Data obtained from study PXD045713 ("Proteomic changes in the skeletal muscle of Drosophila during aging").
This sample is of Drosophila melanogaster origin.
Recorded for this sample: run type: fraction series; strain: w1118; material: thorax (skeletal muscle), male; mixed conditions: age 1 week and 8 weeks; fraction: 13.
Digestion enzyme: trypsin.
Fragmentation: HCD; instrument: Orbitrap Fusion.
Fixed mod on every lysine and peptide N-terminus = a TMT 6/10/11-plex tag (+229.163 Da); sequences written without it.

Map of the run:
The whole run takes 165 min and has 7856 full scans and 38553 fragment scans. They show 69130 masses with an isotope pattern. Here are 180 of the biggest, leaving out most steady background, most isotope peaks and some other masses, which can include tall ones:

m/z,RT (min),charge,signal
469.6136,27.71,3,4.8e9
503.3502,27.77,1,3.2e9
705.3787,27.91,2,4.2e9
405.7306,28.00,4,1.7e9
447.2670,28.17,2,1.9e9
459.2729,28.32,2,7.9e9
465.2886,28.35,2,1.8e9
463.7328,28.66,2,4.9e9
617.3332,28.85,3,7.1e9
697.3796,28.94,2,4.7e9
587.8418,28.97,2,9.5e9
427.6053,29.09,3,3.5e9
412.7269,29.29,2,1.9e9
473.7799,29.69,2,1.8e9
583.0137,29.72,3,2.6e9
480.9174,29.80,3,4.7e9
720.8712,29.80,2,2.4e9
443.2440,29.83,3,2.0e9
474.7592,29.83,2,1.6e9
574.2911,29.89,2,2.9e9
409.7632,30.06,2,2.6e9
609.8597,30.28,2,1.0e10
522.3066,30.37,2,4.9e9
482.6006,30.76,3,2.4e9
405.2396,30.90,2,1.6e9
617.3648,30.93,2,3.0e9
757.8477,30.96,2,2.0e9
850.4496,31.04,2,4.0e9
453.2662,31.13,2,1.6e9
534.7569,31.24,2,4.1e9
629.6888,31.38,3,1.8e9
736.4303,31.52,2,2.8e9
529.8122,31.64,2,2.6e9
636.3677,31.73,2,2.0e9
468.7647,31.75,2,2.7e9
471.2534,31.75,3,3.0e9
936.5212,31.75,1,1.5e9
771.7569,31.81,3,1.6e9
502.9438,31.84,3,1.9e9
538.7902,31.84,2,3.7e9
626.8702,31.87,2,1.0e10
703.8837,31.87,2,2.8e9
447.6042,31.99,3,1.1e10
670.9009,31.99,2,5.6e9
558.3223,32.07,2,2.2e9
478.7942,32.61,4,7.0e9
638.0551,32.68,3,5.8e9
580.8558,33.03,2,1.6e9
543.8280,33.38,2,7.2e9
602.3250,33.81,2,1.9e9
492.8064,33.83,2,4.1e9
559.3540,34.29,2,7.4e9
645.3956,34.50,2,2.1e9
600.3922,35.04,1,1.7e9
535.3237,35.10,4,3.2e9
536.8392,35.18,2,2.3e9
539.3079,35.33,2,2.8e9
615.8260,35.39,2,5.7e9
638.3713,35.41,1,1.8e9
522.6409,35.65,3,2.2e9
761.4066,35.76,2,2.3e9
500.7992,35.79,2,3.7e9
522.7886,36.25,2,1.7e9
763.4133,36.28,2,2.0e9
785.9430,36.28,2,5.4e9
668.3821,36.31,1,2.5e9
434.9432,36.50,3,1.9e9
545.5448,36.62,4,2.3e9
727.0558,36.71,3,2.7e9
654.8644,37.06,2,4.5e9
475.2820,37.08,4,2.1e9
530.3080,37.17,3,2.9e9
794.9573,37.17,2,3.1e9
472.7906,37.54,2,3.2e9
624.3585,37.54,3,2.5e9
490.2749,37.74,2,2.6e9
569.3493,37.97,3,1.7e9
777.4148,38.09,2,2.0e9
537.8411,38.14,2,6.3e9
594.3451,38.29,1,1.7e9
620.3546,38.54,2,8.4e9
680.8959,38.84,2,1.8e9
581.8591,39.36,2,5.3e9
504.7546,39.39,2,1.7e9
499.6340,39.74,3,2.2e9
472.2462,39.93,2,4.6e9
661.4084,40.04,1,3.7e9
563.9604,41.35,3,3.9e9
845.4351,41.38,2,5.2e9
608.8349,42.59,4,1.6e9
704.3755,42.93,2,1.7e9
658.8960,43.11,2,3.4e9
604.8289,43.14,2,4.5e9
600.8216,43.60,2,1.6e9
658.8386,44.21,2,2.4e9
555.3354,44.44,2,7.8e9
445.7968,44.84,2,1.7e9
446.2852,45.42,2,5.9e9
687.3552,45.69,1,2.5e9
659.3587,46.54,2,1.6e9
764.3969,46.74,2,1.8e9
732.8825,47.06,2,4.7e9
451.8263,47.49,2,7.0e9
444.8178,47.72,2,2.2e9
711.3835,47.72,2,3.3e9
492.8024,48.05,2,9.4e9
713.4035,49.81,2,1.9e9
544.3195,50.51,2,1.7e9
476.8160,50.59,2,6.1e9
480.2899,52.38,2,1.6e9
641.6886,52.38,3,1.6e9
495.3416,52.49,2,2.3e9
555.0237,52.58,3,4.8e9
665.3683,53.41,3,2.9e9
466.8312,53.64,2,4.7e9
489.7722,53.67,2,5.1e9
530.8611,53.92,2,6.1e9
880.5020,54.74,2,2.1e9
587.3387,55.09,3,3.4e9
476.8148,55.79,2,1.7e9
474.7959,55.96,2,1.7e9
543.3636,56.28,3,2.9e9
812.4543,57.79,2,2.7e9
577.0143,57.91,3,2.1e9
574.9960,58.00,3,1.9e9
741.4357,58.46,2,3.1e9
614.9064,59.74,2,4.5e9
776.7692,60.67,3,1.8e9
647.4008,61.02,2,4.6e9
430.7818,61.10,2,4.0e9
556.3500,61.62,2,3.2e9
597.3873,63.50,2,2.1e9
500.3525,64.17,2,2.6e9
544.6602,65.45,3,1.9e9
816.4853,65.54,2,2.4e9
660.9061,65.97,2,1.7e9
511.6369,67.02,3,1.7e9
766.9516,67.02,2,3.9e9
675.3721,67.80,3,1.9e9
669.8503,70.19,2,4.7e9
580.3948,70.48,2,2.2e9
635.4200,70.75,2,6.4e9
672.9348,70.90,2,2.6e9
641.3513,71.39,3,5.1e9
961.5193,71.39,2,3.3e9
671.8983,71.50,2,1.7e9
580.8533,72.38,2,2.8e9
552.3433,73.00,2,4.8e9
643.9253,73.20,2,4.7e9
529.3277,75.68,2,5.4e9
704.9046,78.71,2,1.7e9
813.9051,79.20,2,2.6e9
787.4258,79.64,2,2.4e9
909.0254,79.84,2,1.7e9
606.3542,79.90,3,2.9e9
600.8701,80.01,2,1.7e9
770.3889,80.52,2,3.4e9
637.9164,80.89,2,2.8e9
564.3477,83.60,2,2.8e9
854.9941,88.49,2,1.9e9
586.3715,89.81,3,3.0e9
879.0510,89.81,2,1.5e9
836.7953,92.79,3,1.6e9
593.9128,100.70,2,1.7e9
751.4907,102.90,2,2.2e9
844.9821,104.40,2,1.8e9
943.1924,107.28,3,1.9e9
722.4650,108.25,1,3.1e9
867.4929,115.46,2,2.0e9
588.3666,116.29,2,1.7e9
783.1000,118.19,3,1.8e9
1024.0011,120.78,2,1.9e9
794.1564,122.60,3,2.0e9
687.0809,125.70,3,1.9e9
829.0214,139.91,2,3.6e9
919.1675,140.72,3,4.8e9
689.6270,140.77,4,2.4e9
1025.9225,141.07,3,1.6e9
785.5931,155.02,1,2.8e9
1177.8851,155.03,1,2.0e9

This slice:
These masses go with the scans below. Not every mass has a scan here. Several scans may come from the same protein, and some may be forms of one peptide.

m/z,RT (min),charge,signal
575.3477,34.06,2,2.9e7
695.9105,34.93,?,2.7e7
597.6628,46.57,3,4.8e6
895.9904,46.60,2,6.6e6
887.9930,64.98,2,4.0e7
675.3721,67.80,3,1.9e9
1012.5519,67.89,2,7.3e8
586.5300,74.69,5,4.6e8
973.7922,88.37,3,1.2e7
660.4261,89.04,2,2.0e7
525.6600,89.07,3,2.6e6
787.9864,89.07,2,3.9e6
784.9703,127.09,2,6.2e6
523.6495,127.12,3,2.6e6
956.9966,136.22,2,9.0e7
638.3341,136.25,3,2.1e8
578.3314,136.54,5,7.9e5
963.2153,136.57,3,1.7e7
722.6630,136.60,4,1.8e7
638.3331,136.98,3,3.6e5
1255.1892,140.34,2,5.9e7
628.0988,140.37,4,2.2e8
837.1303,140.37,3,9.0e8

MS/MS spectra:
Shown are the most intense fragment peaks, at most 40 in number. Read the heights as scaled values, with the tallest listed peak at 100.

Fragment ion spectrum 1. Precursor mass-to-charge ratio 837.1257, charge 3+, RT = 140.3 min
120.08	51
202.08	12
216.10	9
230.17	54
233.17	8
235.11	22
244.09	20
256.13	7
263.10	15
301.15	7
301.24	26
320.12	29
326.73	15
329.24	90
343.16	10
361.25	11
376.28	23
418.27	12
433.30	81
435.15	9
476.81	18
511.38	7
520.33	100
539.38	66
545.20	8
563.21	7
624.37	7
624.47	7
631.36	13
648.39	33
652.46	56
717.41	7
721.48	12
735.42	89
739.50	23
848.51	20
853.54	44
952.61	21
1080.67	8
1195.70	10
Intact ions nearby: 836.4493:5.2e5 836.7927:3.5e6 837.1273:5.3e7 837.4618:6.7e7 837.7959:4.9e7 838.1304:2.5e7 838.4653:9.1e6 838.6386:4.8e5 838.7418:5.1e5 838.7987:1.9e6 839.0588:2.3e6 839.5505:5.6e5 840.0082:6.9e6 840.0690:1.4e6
First choice: VPLLSNVQDFGDFLSQSGK
Reliability: 99%
Other contenders: none in contention
From: RH39096p (CtsK2, A1ZAU4)
Identified fragments: 120.08 (immonium F) | 202.08 (internal SN) | 216.10 (internal SQ) | 230.17 (cleaved tag) | 235.11 (internal DF-CO) | 244.09 (internal QD) | 263.10 (internal DF) | 301.15 (internal SNV) | 301.24 (a1+) | 320.12 (internal DFG) | 329.24 (b1+) | 343.16 (internal VQD) | 376.28 (y1+) | 433.30 (y2+) | 435.15 (internal DFGD) | 511.38 (a3+) | 520.33 (y3+) | 539.38 (b3+) | 624.37 (internal PLLSNV) | 624.47 (a4+) | 631.36 (y4-NH3+) | 648.39 (y4+) | 652.46 (b4+) | 717.41 (y5-H2O+) | 721.48 (b5-H2O+) | 735.42 (y5+) | 739.50 (b5+) | 848.51 (y6+) | 853.54 (b6+) | 952.61 (b7+) | 1080.67 (b8+) | 1195.70 (b9+)

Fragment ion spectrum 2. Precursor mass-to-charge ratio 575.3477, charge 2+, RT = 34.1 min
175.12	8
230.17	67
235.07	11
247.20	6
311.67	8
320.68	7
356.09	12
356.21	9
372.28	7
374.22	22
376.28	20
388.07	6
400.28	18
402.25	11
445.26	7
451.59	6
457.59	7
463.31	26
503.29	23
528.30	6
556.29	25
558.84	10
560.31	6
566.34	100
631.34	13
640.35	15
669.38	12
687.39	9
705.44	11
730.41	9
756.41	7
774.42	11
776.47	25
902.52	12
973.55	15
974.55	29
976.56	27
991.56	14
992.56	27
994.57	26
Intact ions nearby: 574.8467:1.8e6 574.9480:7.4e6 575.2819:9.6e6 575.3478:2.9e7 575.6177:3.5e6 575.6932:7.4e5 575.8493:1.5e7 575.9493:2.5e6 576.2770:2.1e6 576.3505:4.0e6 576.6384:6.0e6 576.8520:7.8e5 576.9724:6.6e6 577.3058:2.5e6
First choice: GSATLDK
Reliability: 60%
Other contenders: GSASIEK [25%]
More than one peptide fits the precursor and some of the fragments.
From: MIP14060p (CG6954-RA, D0Z761), if the peptide is right
Identified fragments (best match): 230.17 (cleaved tag) | 356.21 (b2-H2O+) | 374.22 (b2+) | 376.28 (y1+) | 445.26 (b3+) | 528.30 (b4-H2O+) | 566.34 (precursor-H2O++) | 705.44 (y4+) | 756.41 (b6-H2O+) | 774.42 (b6+) | 776.47 (y5+)

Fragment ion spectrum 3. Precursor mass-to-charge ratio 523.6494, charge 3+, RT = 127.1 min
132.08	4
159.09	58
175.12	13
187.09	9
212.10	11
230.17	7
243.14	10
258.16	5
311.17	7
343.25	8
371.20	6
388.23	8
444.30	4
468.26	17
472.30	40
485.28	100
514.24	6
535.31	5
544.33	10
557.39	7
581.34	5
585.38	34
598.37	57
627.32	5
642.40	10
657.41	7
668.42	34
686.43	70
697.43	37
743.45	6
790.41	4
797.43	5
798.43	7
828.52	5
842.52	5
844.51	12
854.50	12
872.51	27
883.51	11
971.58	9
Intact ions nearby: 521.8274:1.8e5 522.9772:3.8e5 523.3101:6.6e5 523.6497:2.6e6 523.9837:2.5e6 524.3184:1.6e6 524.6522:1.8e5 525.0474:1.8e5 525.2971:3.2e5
First choice: LELTWVLPNVR
Reliability: 99%
Other contenders: none in contention
From: RE02581p (Nrd1, Q5U158)
Identified fragments: 159.09 (immonium W) | 175.12 (y1+) | 212.10 (internal PN) | 230.17 (cleaved tag) | 243.14 (y4++) | 311.17 (internal PNV) | 343.25 (b1+) | 371.20 (y3-NH3+) | 388.23 (y3+) | 444.30 (a2+) | 468.26 (y4-NH3+) | 472.30 (b2+) | 485.28 (y4+) | 557.39 (a3+) | 581.34 (y5-NH3+) | 585.38 (b3+) | 598.37 (y5+) | 668.42 (b4-H2O+) | 686.43 (b4+) | 697.43 (y6+) | 844.51 (a5+) | 854.50 (b5-H2O+) | 872.51 (b5+) | 883.51 (y7+) | 971.58 (b6+)

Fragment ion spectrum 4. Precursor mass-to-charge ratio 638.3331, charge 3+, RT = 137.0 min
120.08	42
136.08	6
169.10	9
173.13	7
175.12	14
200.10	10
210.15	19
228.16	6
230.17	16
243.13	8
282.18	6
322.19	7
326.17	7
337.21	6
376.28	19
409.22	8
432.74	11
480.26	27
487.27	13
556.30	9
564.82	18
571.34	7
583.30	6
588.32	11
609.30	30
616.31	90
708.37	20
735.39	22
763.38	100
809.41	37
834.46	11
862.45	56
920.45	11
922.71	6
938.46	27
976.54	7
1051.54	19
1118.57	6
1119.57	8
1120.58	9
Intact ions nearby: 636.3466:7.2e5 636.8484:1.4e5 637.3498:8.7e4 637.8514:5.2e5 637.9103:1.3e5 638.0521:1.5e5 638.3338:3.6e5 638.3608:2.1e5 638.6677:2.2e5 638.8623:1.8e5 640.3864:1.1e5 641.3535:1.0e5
First choice: GAEEFVIETVEASFR
Reliability: 99%
Other contenders: none in contention
From: Translocon-associated protein subunit alpha (l(1)G0320, Q9W335)
Identified fragments: 120.08 (immonium F) | 175.12 (y1+) | 230.17 (cleaved tag) | 243.13 (internal IE) | 322.19 (y2+) | 409.22 (y3+) | 480.26 (y4+) | 487.27 (b3+) | 588.32 (a4+) | 609.30 (y5+) | 616.31 (b4+) | 708.37 (y6+) | 735.39 (a5+) | 763.38 (b5+) | 809.41 (y7+) | 834.46 (a6+) | 862.45 (b6+) | 920.45 (y8-H2O+) | 938.46 (y8+) | 1051.54 (y9+)

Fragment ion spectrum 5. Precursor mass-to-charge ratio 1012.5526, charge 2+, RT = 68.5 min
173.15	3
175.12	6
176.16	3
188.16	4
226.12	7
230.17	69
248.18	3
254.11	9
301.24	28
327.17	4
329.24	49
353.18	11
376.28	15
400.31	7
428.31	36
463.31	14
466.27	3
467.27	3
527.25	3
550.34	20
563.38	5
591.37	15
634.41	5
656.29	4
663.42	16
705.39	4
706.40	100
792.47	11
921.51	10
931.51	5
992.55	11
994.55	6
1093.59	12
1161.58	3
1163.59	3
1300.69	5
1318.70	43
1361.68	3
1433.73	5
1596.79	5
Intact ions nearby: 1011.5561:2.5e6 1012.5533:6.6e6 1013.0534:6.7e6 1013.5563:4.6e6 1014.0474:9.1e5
First choice: VVYDPQTAEELSSK
Reliability: 99%
Other contenders: none in contention
From: Succinate--CoA ligase [ADP-forming] subunit beta, mitochondrial (ScsbetaA, Q95U38)
Identified fragments: 226.12 (internal PQ) | 230.17 (cleaved tag) | 301.24 (a1+) | 327.17 (internal PQT) | 329.24 (b1+) | 376.28 (y1+) | 400.31 (a2+) | 428.31 (b2+) | 463.31 (y2+) | 527.25 (internal PQTAE) | 550.34 (y3+) | 563.38 (a3+) | 591.37 (b3+) | 656.29 (internal PQTAEE) | 663.42 (y4+) | 706.40 (b4+) | 792.47 (y5+) | 921.51 (y6+) | 931.51 (b6+) | 992.55 (y7+) | 1093.59 (y8+) | 1300.69 (y10-H2O+) | 1318.70 (y10+) | 1361.68 (b10+) | 1433.73 (y11+) | 1596.79 (y12+)

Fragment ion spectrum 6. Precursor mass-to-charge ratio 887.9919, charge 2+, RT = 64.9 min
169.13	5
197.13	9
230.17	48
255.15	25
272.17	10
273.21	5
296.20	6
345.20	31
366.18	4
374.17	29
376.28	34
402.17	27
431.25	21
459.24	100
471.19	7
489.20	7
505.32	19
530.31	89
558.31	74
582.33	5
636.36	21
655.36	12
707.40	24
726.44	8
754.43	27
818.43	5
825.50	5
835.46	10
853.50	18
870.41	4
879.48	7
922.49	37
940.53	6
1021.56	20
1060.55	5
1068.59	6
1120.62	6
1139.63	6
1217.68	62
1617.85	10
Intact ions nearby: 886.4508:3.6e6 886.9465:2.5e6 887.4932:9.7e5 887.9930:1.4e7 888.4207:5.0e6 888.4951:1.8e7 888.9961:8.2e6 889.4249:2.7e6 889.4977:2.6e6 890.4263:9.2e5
First choice: DNVPVVSQAMEK
Reliability: 99%
Other contenders: none in contention
From: glycerol kinase (Gk1, Q9W0U0)
Identified fragments: 169.13 (internal VP-CO) | 197.13 (internal VP) | 230.17 (cleaved tag) | 296.20 (internal VPV) | 345.20 (b1+) | 376.28 (y1+) | 431.25 (a2+) | 459.24 (b2+) | 505.32 (y2+) | 530.31 (a3+) | 558.31 (b3+) | 582.33 (internal PVVSQA) | 636.36 (y3+) | 655.36 (b4+) | 707.40 (y4+) | 726.44 (a5+) | 754.43 (b5+) | 818.43 (y5-NH3+) | 825.50 (a6+) | 835.46 (y5+) | 853.50 (b6+) | 879.48 (precursor-NH3++) | 922.49 (y6+) | 940.53 (b7+) | 1021.56 (y7+) | 1068.59 (b8+) | 1120.62 (y8+) | 1139.63 (b9+) | 1217.68 (y9+)

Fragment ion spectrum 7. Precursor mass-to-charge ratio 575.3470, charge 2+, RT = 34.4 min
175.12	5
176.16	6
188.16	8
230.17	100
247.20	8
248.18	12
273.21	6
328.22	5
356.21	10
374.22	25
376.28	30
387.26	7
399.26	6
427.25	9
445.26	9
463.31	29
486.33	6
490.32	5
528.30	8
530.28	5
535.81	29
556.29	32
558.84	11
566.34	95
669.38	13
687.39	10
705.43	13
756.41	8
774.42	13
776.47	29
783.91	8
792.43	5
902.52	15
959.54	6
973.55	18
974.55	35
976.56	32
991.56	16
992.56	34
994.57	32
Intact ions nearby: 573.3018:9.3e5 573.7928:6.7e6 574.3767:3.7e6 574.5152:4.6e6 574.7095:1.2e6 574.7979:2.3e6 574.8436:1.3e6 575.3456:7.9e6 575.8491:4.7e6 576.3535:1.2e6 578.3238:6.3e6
First choice: GSATLDK
Reliability: 60%
Other contenders: GSASIEK [20%]
More than one peptide fits the precursor and some of the fragments.
From: MIP14060p (CG6954-RA, D0Z761), if the peptide is right
Identified fragments (best match): 230.17 (cleaved tag) | 356.21 (b2-H2O+) | 374.22 (b2+) | 376.28 (y1+) | 427.25 (b3-H2O+) | 445.26 (b3+) | 528.30 (b4-H2O+) | 566.34 (precursor-H2O++) | 705.43 (y4+) | 756.41 (b6-H2O+) | 774.42 (b6+) | 776.47 (y5+)

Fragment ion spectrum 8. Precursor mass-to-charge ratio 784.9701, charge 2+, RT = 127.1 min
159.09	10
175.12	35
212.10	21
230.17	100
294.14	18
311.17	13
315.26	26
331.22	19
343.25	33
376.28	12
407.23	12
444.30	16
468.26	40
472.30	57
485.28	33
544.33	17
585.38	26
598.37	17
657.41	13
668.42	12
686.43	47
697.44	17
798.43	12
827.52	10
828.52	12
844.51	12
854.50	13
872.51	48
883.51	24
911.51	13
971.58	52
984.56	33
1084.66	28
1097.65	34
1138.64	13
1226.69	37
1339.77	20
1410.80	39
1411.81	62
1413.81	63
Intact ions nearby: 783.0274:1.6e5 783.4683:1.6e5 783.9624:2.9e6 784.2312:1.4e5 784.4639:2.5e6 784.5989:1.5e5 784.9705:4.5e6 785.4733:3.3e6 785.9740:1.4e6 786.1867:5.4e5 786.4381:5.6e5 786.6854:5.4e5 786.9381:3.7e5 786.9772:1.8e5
Same neutral mass as scan 3, in a different charge state and at about the same time. The peaks in common include scan 3's b4+, b5+, b6+, y1+, y4+, y5+, y6+ and y7+.
First choice: LELTWVLPNVR
Reliability: 99%
Other contenders: none in contention
From: RE02581p (Nrd1, Q5U158)
Identified fragments: 159.09 (immonium W) | 175.12 (y1+) | 212.10 (internal PN) | 230.17 (cleaved tag) | 311.17 (internal PNV) | 315.26 (a1+) | 343.25 (b1+) | 444.30 (a2+) | 468.26 (y4-NH3+) | 472.30 (b2+) | 485.28 (y4+) | 585.38 (b3+) | 598.37 (y5+) | 668.42 (b4-H2O+) | 686.43 (b4+) | 697.44 (y6+) | 844.51 (a5+) | 854.50 (b5-H2O+) | 872.51 (b5+) | 883.51 (y7+) | 971.58 (b6+) | 984.56 (y8+) | 1084.66 (b7+) | 1097.65 (y9+) | 1226.69 (y10+)

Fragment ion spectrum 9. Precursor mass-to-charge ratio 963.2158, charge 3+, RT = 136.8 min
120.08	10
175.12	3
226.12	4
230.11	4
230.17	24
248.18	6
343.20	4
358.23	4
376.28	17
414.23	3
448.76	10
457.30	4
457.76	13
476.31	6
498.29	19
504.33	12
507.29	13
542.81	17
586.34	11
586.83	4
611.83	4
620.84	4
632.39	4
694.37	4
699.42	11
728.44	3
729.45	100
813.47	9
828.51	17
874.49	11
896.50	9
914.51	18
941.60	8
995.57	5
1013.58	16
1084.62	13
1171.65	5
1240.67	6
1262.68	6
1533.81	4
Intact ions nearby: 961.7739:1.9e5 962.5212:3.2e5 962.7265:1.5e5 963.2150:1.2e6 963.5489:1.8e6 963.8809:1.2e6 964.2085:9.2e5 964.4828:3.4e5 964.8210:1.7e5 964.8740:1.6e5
First choice: QVEINTVASSFAGIATQLVPQQK
Reliability: 99%
Other contenders: none in contention
From: Glutathione synthetase (A3FP35)
Identified fragments: 120.08 (immonium F) | 226.12 (internal PQ) | 230.11 (internal TQ) | 230.17 (cleaved tag) | 343.20 (internal TQL) | 358.23 (b1+) | 376.28 (y1+) | 414.23 (internal IATQ) | 457.30 (b2+) | 504.33 (y2+) | 586.34 (b3+) | 632.39 (y3+) | 699.42 (b4+) | 729.45 (y4+) | 813.47 (b5+) | 828.51 (y5+) | 896.50 (b6-H2O+) | 914.51 (b6+) | 941.60 (y6+) | 995.57 (b7-H2O+) | 1013.58 (b7+) | 1084.62 (b8+) | 1171.65 (b9+) | 1240.67 (b10-H2O+) | 1533.81 (b13+)

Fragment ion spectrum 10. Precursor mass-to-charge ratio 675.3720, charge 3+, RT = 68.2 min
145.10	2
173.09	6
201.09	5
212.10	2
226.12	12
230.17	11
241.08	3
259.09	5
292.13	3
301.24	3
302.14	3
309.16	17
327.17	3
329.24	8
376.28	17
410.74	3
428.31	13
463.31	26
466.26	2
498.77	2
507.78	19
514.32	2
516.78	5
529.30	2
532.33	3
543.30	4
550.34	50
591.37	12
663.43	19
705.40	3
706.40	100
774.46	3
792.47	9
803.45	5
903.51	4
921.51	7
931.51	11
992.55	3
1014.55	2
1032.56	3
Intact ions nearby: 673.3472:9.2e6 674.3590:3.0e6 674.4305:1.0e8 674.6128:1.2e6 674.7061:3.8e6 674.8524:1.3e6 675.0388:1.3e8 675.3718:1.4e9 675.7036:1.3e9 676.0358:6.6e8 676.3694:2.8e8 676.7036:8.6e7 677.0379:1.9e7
The same neutral mass as scan 5, at another charge and at about the same time. The peaks in common include scan 5's b6+, y1+, y2+, y3+, y4+, y5+, y6+ and y7+.
First choice: VVYDPQTAEELSSK
Reliability: 99%
Other contenders: none in contention
From: Succinate--CoA ligase [ADP-forming] subunit beta, mitochondrial (ScsbetaA, Q95U38)
Identified fragments: 145.10 (internal TA-CO) | 173.09 (internal TA) | 201.09 (internal AE) | 226.12 (internal PQ) | 230.17 (cleaved tag) | 241.08 (internal EE-H2O) | 259.09 (internal EE) | 301.24 (a1+) | 302.14 (internal TAE) | 309.16 (internal PQT-H2O) | 327.17 (internal PQT) | 329.24 (b1+) | 376.28 (y1+) | 428.31 (b2+) | 463.31 (y2+) | 532.33 (y3-H2O+) | 550.34 (y3+) | 591.37 (b3+) | 663.43 (y4+) | 706.40 (b4+) | 774.46 (y5-H2O+) | 792.47 (y5+) | 803.45 (b5+) | 903.51 (a6+) | 921.51 (y6+) | 931.51 (b6+) | 992.55 (y7+) | 1014.55 (b7-H2O+) | 1032.56 (b7+)

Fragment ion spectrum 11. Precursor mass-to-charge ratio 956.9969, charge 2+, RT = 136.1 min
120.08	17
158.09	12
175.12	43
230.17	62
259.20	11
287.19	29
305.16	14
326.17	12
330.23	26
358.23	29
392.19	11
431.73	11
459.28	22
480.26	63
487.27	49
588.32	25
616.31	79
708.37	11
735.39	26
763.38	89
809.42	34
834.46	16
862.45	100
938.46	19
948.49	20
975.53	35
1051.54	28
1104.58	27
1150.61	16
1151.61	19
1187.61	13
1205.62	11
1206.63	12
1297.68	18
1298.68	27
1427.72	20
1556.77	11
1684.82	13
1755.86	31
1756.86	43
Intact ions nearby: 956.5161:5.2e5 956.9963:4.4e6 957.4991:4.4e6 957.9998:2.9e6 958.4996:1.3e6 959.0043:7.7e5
Same neutral mass as scan 4, in a different charge state. Recurring here: scan 4's b5+, b6+, y1+, y4+, y6+, y7+, y8+ and y9+.
First choice: GAEEFVIETVEASFR
Reliability: 99%
Other contenders: none in contention
From: Translocon-associated protein subunit alpha (l(1)G0320, Q9W335)
Identified fragments: 120.08 (immonium F) | 158.09 (y1-NH3+) | 175.12 (y1+) | 230.17 (cleaved tag) | 259.20 (a1+) | 287.19 (b1+) | 305.16 (y2-NH3+) | 330.23 (a2+) | 358.23 (b2+) | 392.19 (y3-NH3+) | 459.28 (a3+) | 480.26 (y4+) | 487.27 (b3+) | 588.32 (a4+) | 616.31 (b4+) | 708.37 (y6+) | 735.39 (a5+) | 763.38 (b5+) | 809.42 (y7+) | 834.46 (a6+) | 862.45 (b6+) | 938.46 (y8+) | 975.53 (b7+) | 1051.54 (y9+) | 1104.58 (b8+) | 1150.61 (y10+) | 1151.61 (y10+ iso1) | 1187.61 (b9-H2O+) | 1205.62 (b9+) | 1206.63 (b9+ iso1) | 1297.68 (y11+) | 1298.68 (y11+ iso1)

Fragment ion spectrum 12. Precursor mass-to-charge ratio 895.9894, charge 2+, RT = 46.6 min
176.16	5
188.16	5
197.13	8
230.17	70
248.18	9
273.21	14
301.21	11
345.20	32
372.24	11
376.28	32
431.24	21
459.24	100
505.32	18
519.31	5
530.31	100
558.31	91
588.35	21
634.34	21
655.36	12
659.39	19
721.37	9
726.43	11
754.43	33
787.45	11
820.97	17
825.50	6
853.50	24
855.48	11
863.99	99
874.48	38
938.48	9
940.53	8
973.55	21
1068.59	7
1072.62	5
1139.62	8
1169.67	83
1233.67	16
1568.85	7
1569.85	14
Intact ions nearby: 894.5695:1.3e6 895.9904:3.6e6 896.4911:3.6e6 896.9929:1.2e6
Against scan 6, the neutral mass is about 16.00 Da heavier. Shared peaks include that scan's b4+, b5+, b6+, b7+, b8+, b9+, y1+ and y2+. Moved by the same mass: scan 6's y6+ to 938.48, y9+ to 1233.67.
First choice: DNVPVVSQAM[+15.9949]EK
Reliability: 99%
Other contenders: none in contention
From: glycerol kinase (Gk1, Q9W0U0)
Identified fragments: 197.13 (internal VP) | 230.17 (cleaved tag) | 345.20 (b1+) | 376.28 (y1+) | 431.24 (a2+) | 459.24 (b2+) | 505.32 (y2+) | 530.31 (a3+) | 558.31 (b3+) | 588.35 (y3-CH4SO+) | 634.34 (y3-H2O+) | 655.36 (b4+) | 659.39 (y4-CH4SO+) | 726.43 (a5+) | 754.43 (b5+) | 787.45 (y5-CH4SO+) | 825.50 (a6+) | 853.50 (b6+) | 863.99 (precursor-CH4SO++) | 874.48 (y6-CH4SO+) | 938.48 (y6+) | 940.53 (b7+) | 973.55 (y7-CH4SO+) | 1068.59 (b8+) | 1072.62 (y8-CH4SO+) | 1139.62 (b9+) | 1169.67 (y9-CH4SO+) | 1233.67 (y9+)

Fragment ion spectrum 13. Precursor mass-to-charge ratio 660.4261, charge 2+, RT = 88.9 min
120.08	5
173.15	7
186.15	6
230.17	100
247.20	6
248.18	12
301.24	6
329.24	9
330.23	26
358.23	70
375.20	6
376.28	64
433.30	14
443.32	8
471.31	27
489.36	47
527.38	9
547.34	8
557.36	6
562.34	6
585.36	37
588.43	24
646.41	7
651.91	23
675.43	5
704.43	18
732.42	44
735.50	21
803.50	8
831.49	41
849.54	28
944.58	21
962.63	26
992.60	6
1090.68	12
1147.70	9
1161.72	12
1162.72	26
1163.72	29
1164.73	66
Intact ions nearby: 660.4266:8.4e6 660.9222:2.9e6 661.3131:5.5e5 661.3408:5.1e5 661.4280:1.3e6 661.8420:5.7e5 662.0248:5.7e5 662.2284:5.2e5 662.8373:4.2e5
First choice: QLNFVLK
Reliability: 99%
Other contenders: none in contention
From: Large ribosomal subunit protein uL22m (mRpL22, Q9VXB5)
Identified fragments: 120.08 (immonium F) | 230.17 (cleaved tag) | 330.23 (a1+) | 358.23 (b1+) | 375.20 (internal LNF) | 376.28 (y1+) | 443.32 (a2+) | 471.31 (b2+) | 489.36 (y2+) | 557.36 (a3+) | 585.36 (b3+) | 588.43 (y3+) | 651.91 (precursor-NH3++) | 704.43 (a4+) | 732.42 (b4+) | 735.50 (y4+) | 803.50 (a5+) | 831.49 (b5+) | 849.54 (y5+) | 944.58 (b6+) | 962.63 (y6+)

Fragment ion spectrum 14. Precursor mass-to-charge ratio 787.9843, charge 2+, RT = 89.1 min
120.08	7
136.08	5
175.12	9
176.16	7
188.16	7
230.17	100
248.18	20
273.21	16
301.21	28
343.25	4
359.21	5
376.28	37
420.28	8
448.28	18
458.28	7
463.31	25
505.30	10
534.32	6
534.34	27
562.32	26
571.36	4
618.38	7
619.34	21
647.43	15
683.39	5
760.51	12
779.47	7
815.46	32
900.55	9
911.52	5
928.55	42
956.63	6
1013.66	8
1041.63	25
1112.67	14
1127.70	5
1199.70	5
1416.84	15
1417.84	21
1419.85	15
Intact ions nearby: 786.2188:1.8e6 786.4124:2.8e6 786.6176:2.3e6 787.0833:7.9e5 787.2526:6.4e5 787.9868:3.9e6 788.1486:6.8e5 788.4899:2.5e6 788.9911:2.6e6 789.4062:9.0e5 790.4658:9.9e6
First choice: AFNGPVLIASK
Reliability: 99%
Other contenders: none in contention
From: Succinate--CoA ligase [ADP-forming] subunit beta, mitochondrial (ScsbetaA, Q95U38)
Identified fragments: 120.08 (immonium F) | 230.17 (cleaved tag) | 273.21 (a1+) | 301.21 (b1+) | 376.28 (y1+) | 420.28 (a2+) | 448.28 (b2+) | 463.31 (y2+) | 534.32 (a3+) | 534.34 (y3+) | 562.32 (b3+) | 619.34 (b4+) | 647.43 (y4+) | 760.51 (y5+) | 779.47 (precursor-NH3++) | 815.46 (b6+) | 900.55 (a7+) | 911.52 (b7-NH3+) | 928.55 (b7+) | 956.63 (y7+) | 1013.66 (y8+) | 1041.63 (b8+) | 1112.67 (b9+) | 1127.70 (y9+) | 1199.70 (b10+)

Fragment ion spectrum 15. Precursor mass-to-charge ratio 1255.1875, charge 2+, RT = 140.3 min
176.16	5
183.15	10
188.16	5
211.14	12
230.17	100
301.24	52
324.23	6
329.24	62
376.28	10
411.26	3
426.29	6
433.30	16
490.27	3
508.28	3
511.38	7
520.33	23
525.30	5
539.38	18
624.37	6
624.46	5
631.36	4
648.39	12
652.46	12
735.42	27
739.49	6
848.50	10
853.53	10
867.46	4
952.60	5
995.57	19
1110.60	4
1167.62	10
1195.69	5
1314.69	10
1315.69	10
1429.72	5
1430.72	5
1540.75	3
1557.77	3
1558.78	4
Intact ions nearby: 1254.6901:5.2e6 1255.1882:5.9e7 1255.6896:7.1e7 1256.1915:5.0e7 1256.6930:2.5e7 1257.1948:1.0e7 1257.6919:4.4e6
The same neutral mass as scan 1, at another charge and at about the same time. Shared peaks include that scan's b7+, b9+, y1+, y2+, y3+, y4+, y5+ and y6+.
First choice: VPLLSNVQDFGDFLSQSGK
Reliability: 99%
Other contenders: none in contention
From: RH39096p (CtsK2, A1ZAU4)
Identified fragments: 183.15 (internal PL-CO) | 211.14 (internal PL) | 230.17 (cleaved tag) | 301.24 (a1+) | 324.23 (internal PLL) | 329.24 (b1+) | 376.28 (y1+) | 411.26 (internal PLLS) | 426.29 (b2+) | 433.30 (y2+) | 511.38 (a3+) | 520.33 (y3+) | 525.30 (internal PLLSN) | 539.38 (b3+) | 624.37 (internal PLLSNV) | 624.46 (a4+) | 631.36 (y4-NH3+) | 648.39 (y4+) | 652.46 (b4+) | 735.42 (y5+) | 739.49 (b5+) | 848.50 (y6+) | 853.53 (b6+) | 952.60 (b7+) | 995.57 (y7+) | 1110.60 (y8+) | 1167.62 (y9+) | 1195.69 (b9+) | 1314.69 (y10+) | 1315.69 (y10+ iso1) | 1429.72 (y11+) | 1430.72 (y11+ iso1) | 1540.75 (y12-NH3+) | 1557.77 (y12+) | 1558.78 (y12+ iso1)

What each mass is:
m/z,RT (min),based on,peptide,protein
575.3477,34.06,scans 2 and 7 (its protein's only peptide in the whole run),GSATLDK (uncertain),"MIP14060p (D0Z761), if the peptide is right (rests on one peptide)"
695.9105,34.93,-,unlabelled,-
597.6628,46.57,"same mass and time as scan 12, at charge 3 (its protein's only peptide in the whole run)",DNVPVVSQAM[+15.9949]EK,Gk1 (rests on one peptide)
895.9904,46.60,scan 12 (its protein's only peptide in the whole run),DNVPVVSQAM[+15.9949]EK,Gk1 (rests on one peptide)
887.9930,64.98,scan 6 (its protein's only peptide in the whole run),DNVPVVSQAMEK,Gk1 (rests on one peptide)
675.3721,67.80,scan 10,VVYDPQTAEELSSK,ScsbetaA
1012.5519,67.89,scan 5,VVYDPQTAEELSSK,ScsbetaA
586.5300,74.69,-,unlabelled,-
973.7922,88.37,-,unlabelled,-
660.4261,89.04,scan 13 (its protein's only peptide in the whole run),QLNFVLK,mRpL22 (rests on one peptide)
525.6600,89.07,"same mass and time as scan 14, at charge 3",AFNGPVLIASK,ScsbetaA
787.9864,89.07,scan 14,AFNGPVLIASK,ScsbetaA
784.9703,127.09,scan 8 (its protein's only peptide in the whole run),LELTWVLPNVR,Nrd1 (rests on one peptide)
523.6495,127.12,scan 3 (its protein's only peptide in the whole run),LELTWVLPNVR,Nrd1 (rests on one peptide)
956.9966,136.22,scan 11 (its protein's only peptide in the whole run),GAEEFVIETVEASFR,Translocon-associated protein subunit alpha (Q9W335) (rests on one peptide)
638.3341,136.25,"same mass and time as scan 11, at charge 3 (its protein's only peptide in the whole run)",GAEEFVIETVEASFR,Translocon-associated protein subunit alpha (Q9W335) (rests on one peptide)
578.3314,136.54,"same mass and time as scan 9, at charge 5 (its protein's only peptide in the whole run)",QVEINTVASSFAGIATQLVPQQK,Glutathione synthetase (A3FP35) (rests on one peptide)
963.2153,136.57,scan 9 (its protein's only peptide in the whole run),QVEINTVASSFAGIATQLVPQQK,Glutathione synthetase (A3FP35) (rests on one peptide)
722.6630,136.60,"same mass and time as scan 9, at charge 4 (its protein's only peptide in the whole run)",QVEINTVASSFAGIATQLVPQQK,Glutathione synthetase (A3FP35) (rests on one peptide)
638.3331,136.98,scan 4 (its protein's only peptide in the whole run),GAEEFVIETVEASFR,Translocon-associated protein subunit alpha (Q9W335) (rests on one peptide)
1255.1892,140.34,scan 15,VPLLSNVQDFGDFLSQSGK,CtsK2
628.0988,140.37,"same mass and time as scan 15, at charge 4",VPLLSNVQDFGDFLSQSGK,CtsK2
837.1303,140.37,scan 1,VPLLSNVQDFGDFLSQSGK,CtsK2

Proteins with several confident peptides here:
- Scans 5, 10 and 14: 2 peptides of Succinate--CoA ligase [ADP-forming] subunit beta, mitochondrial (ScsbetaA, Q95U38). These scans cover residues 106-119 and 161-171 of its 503 residues.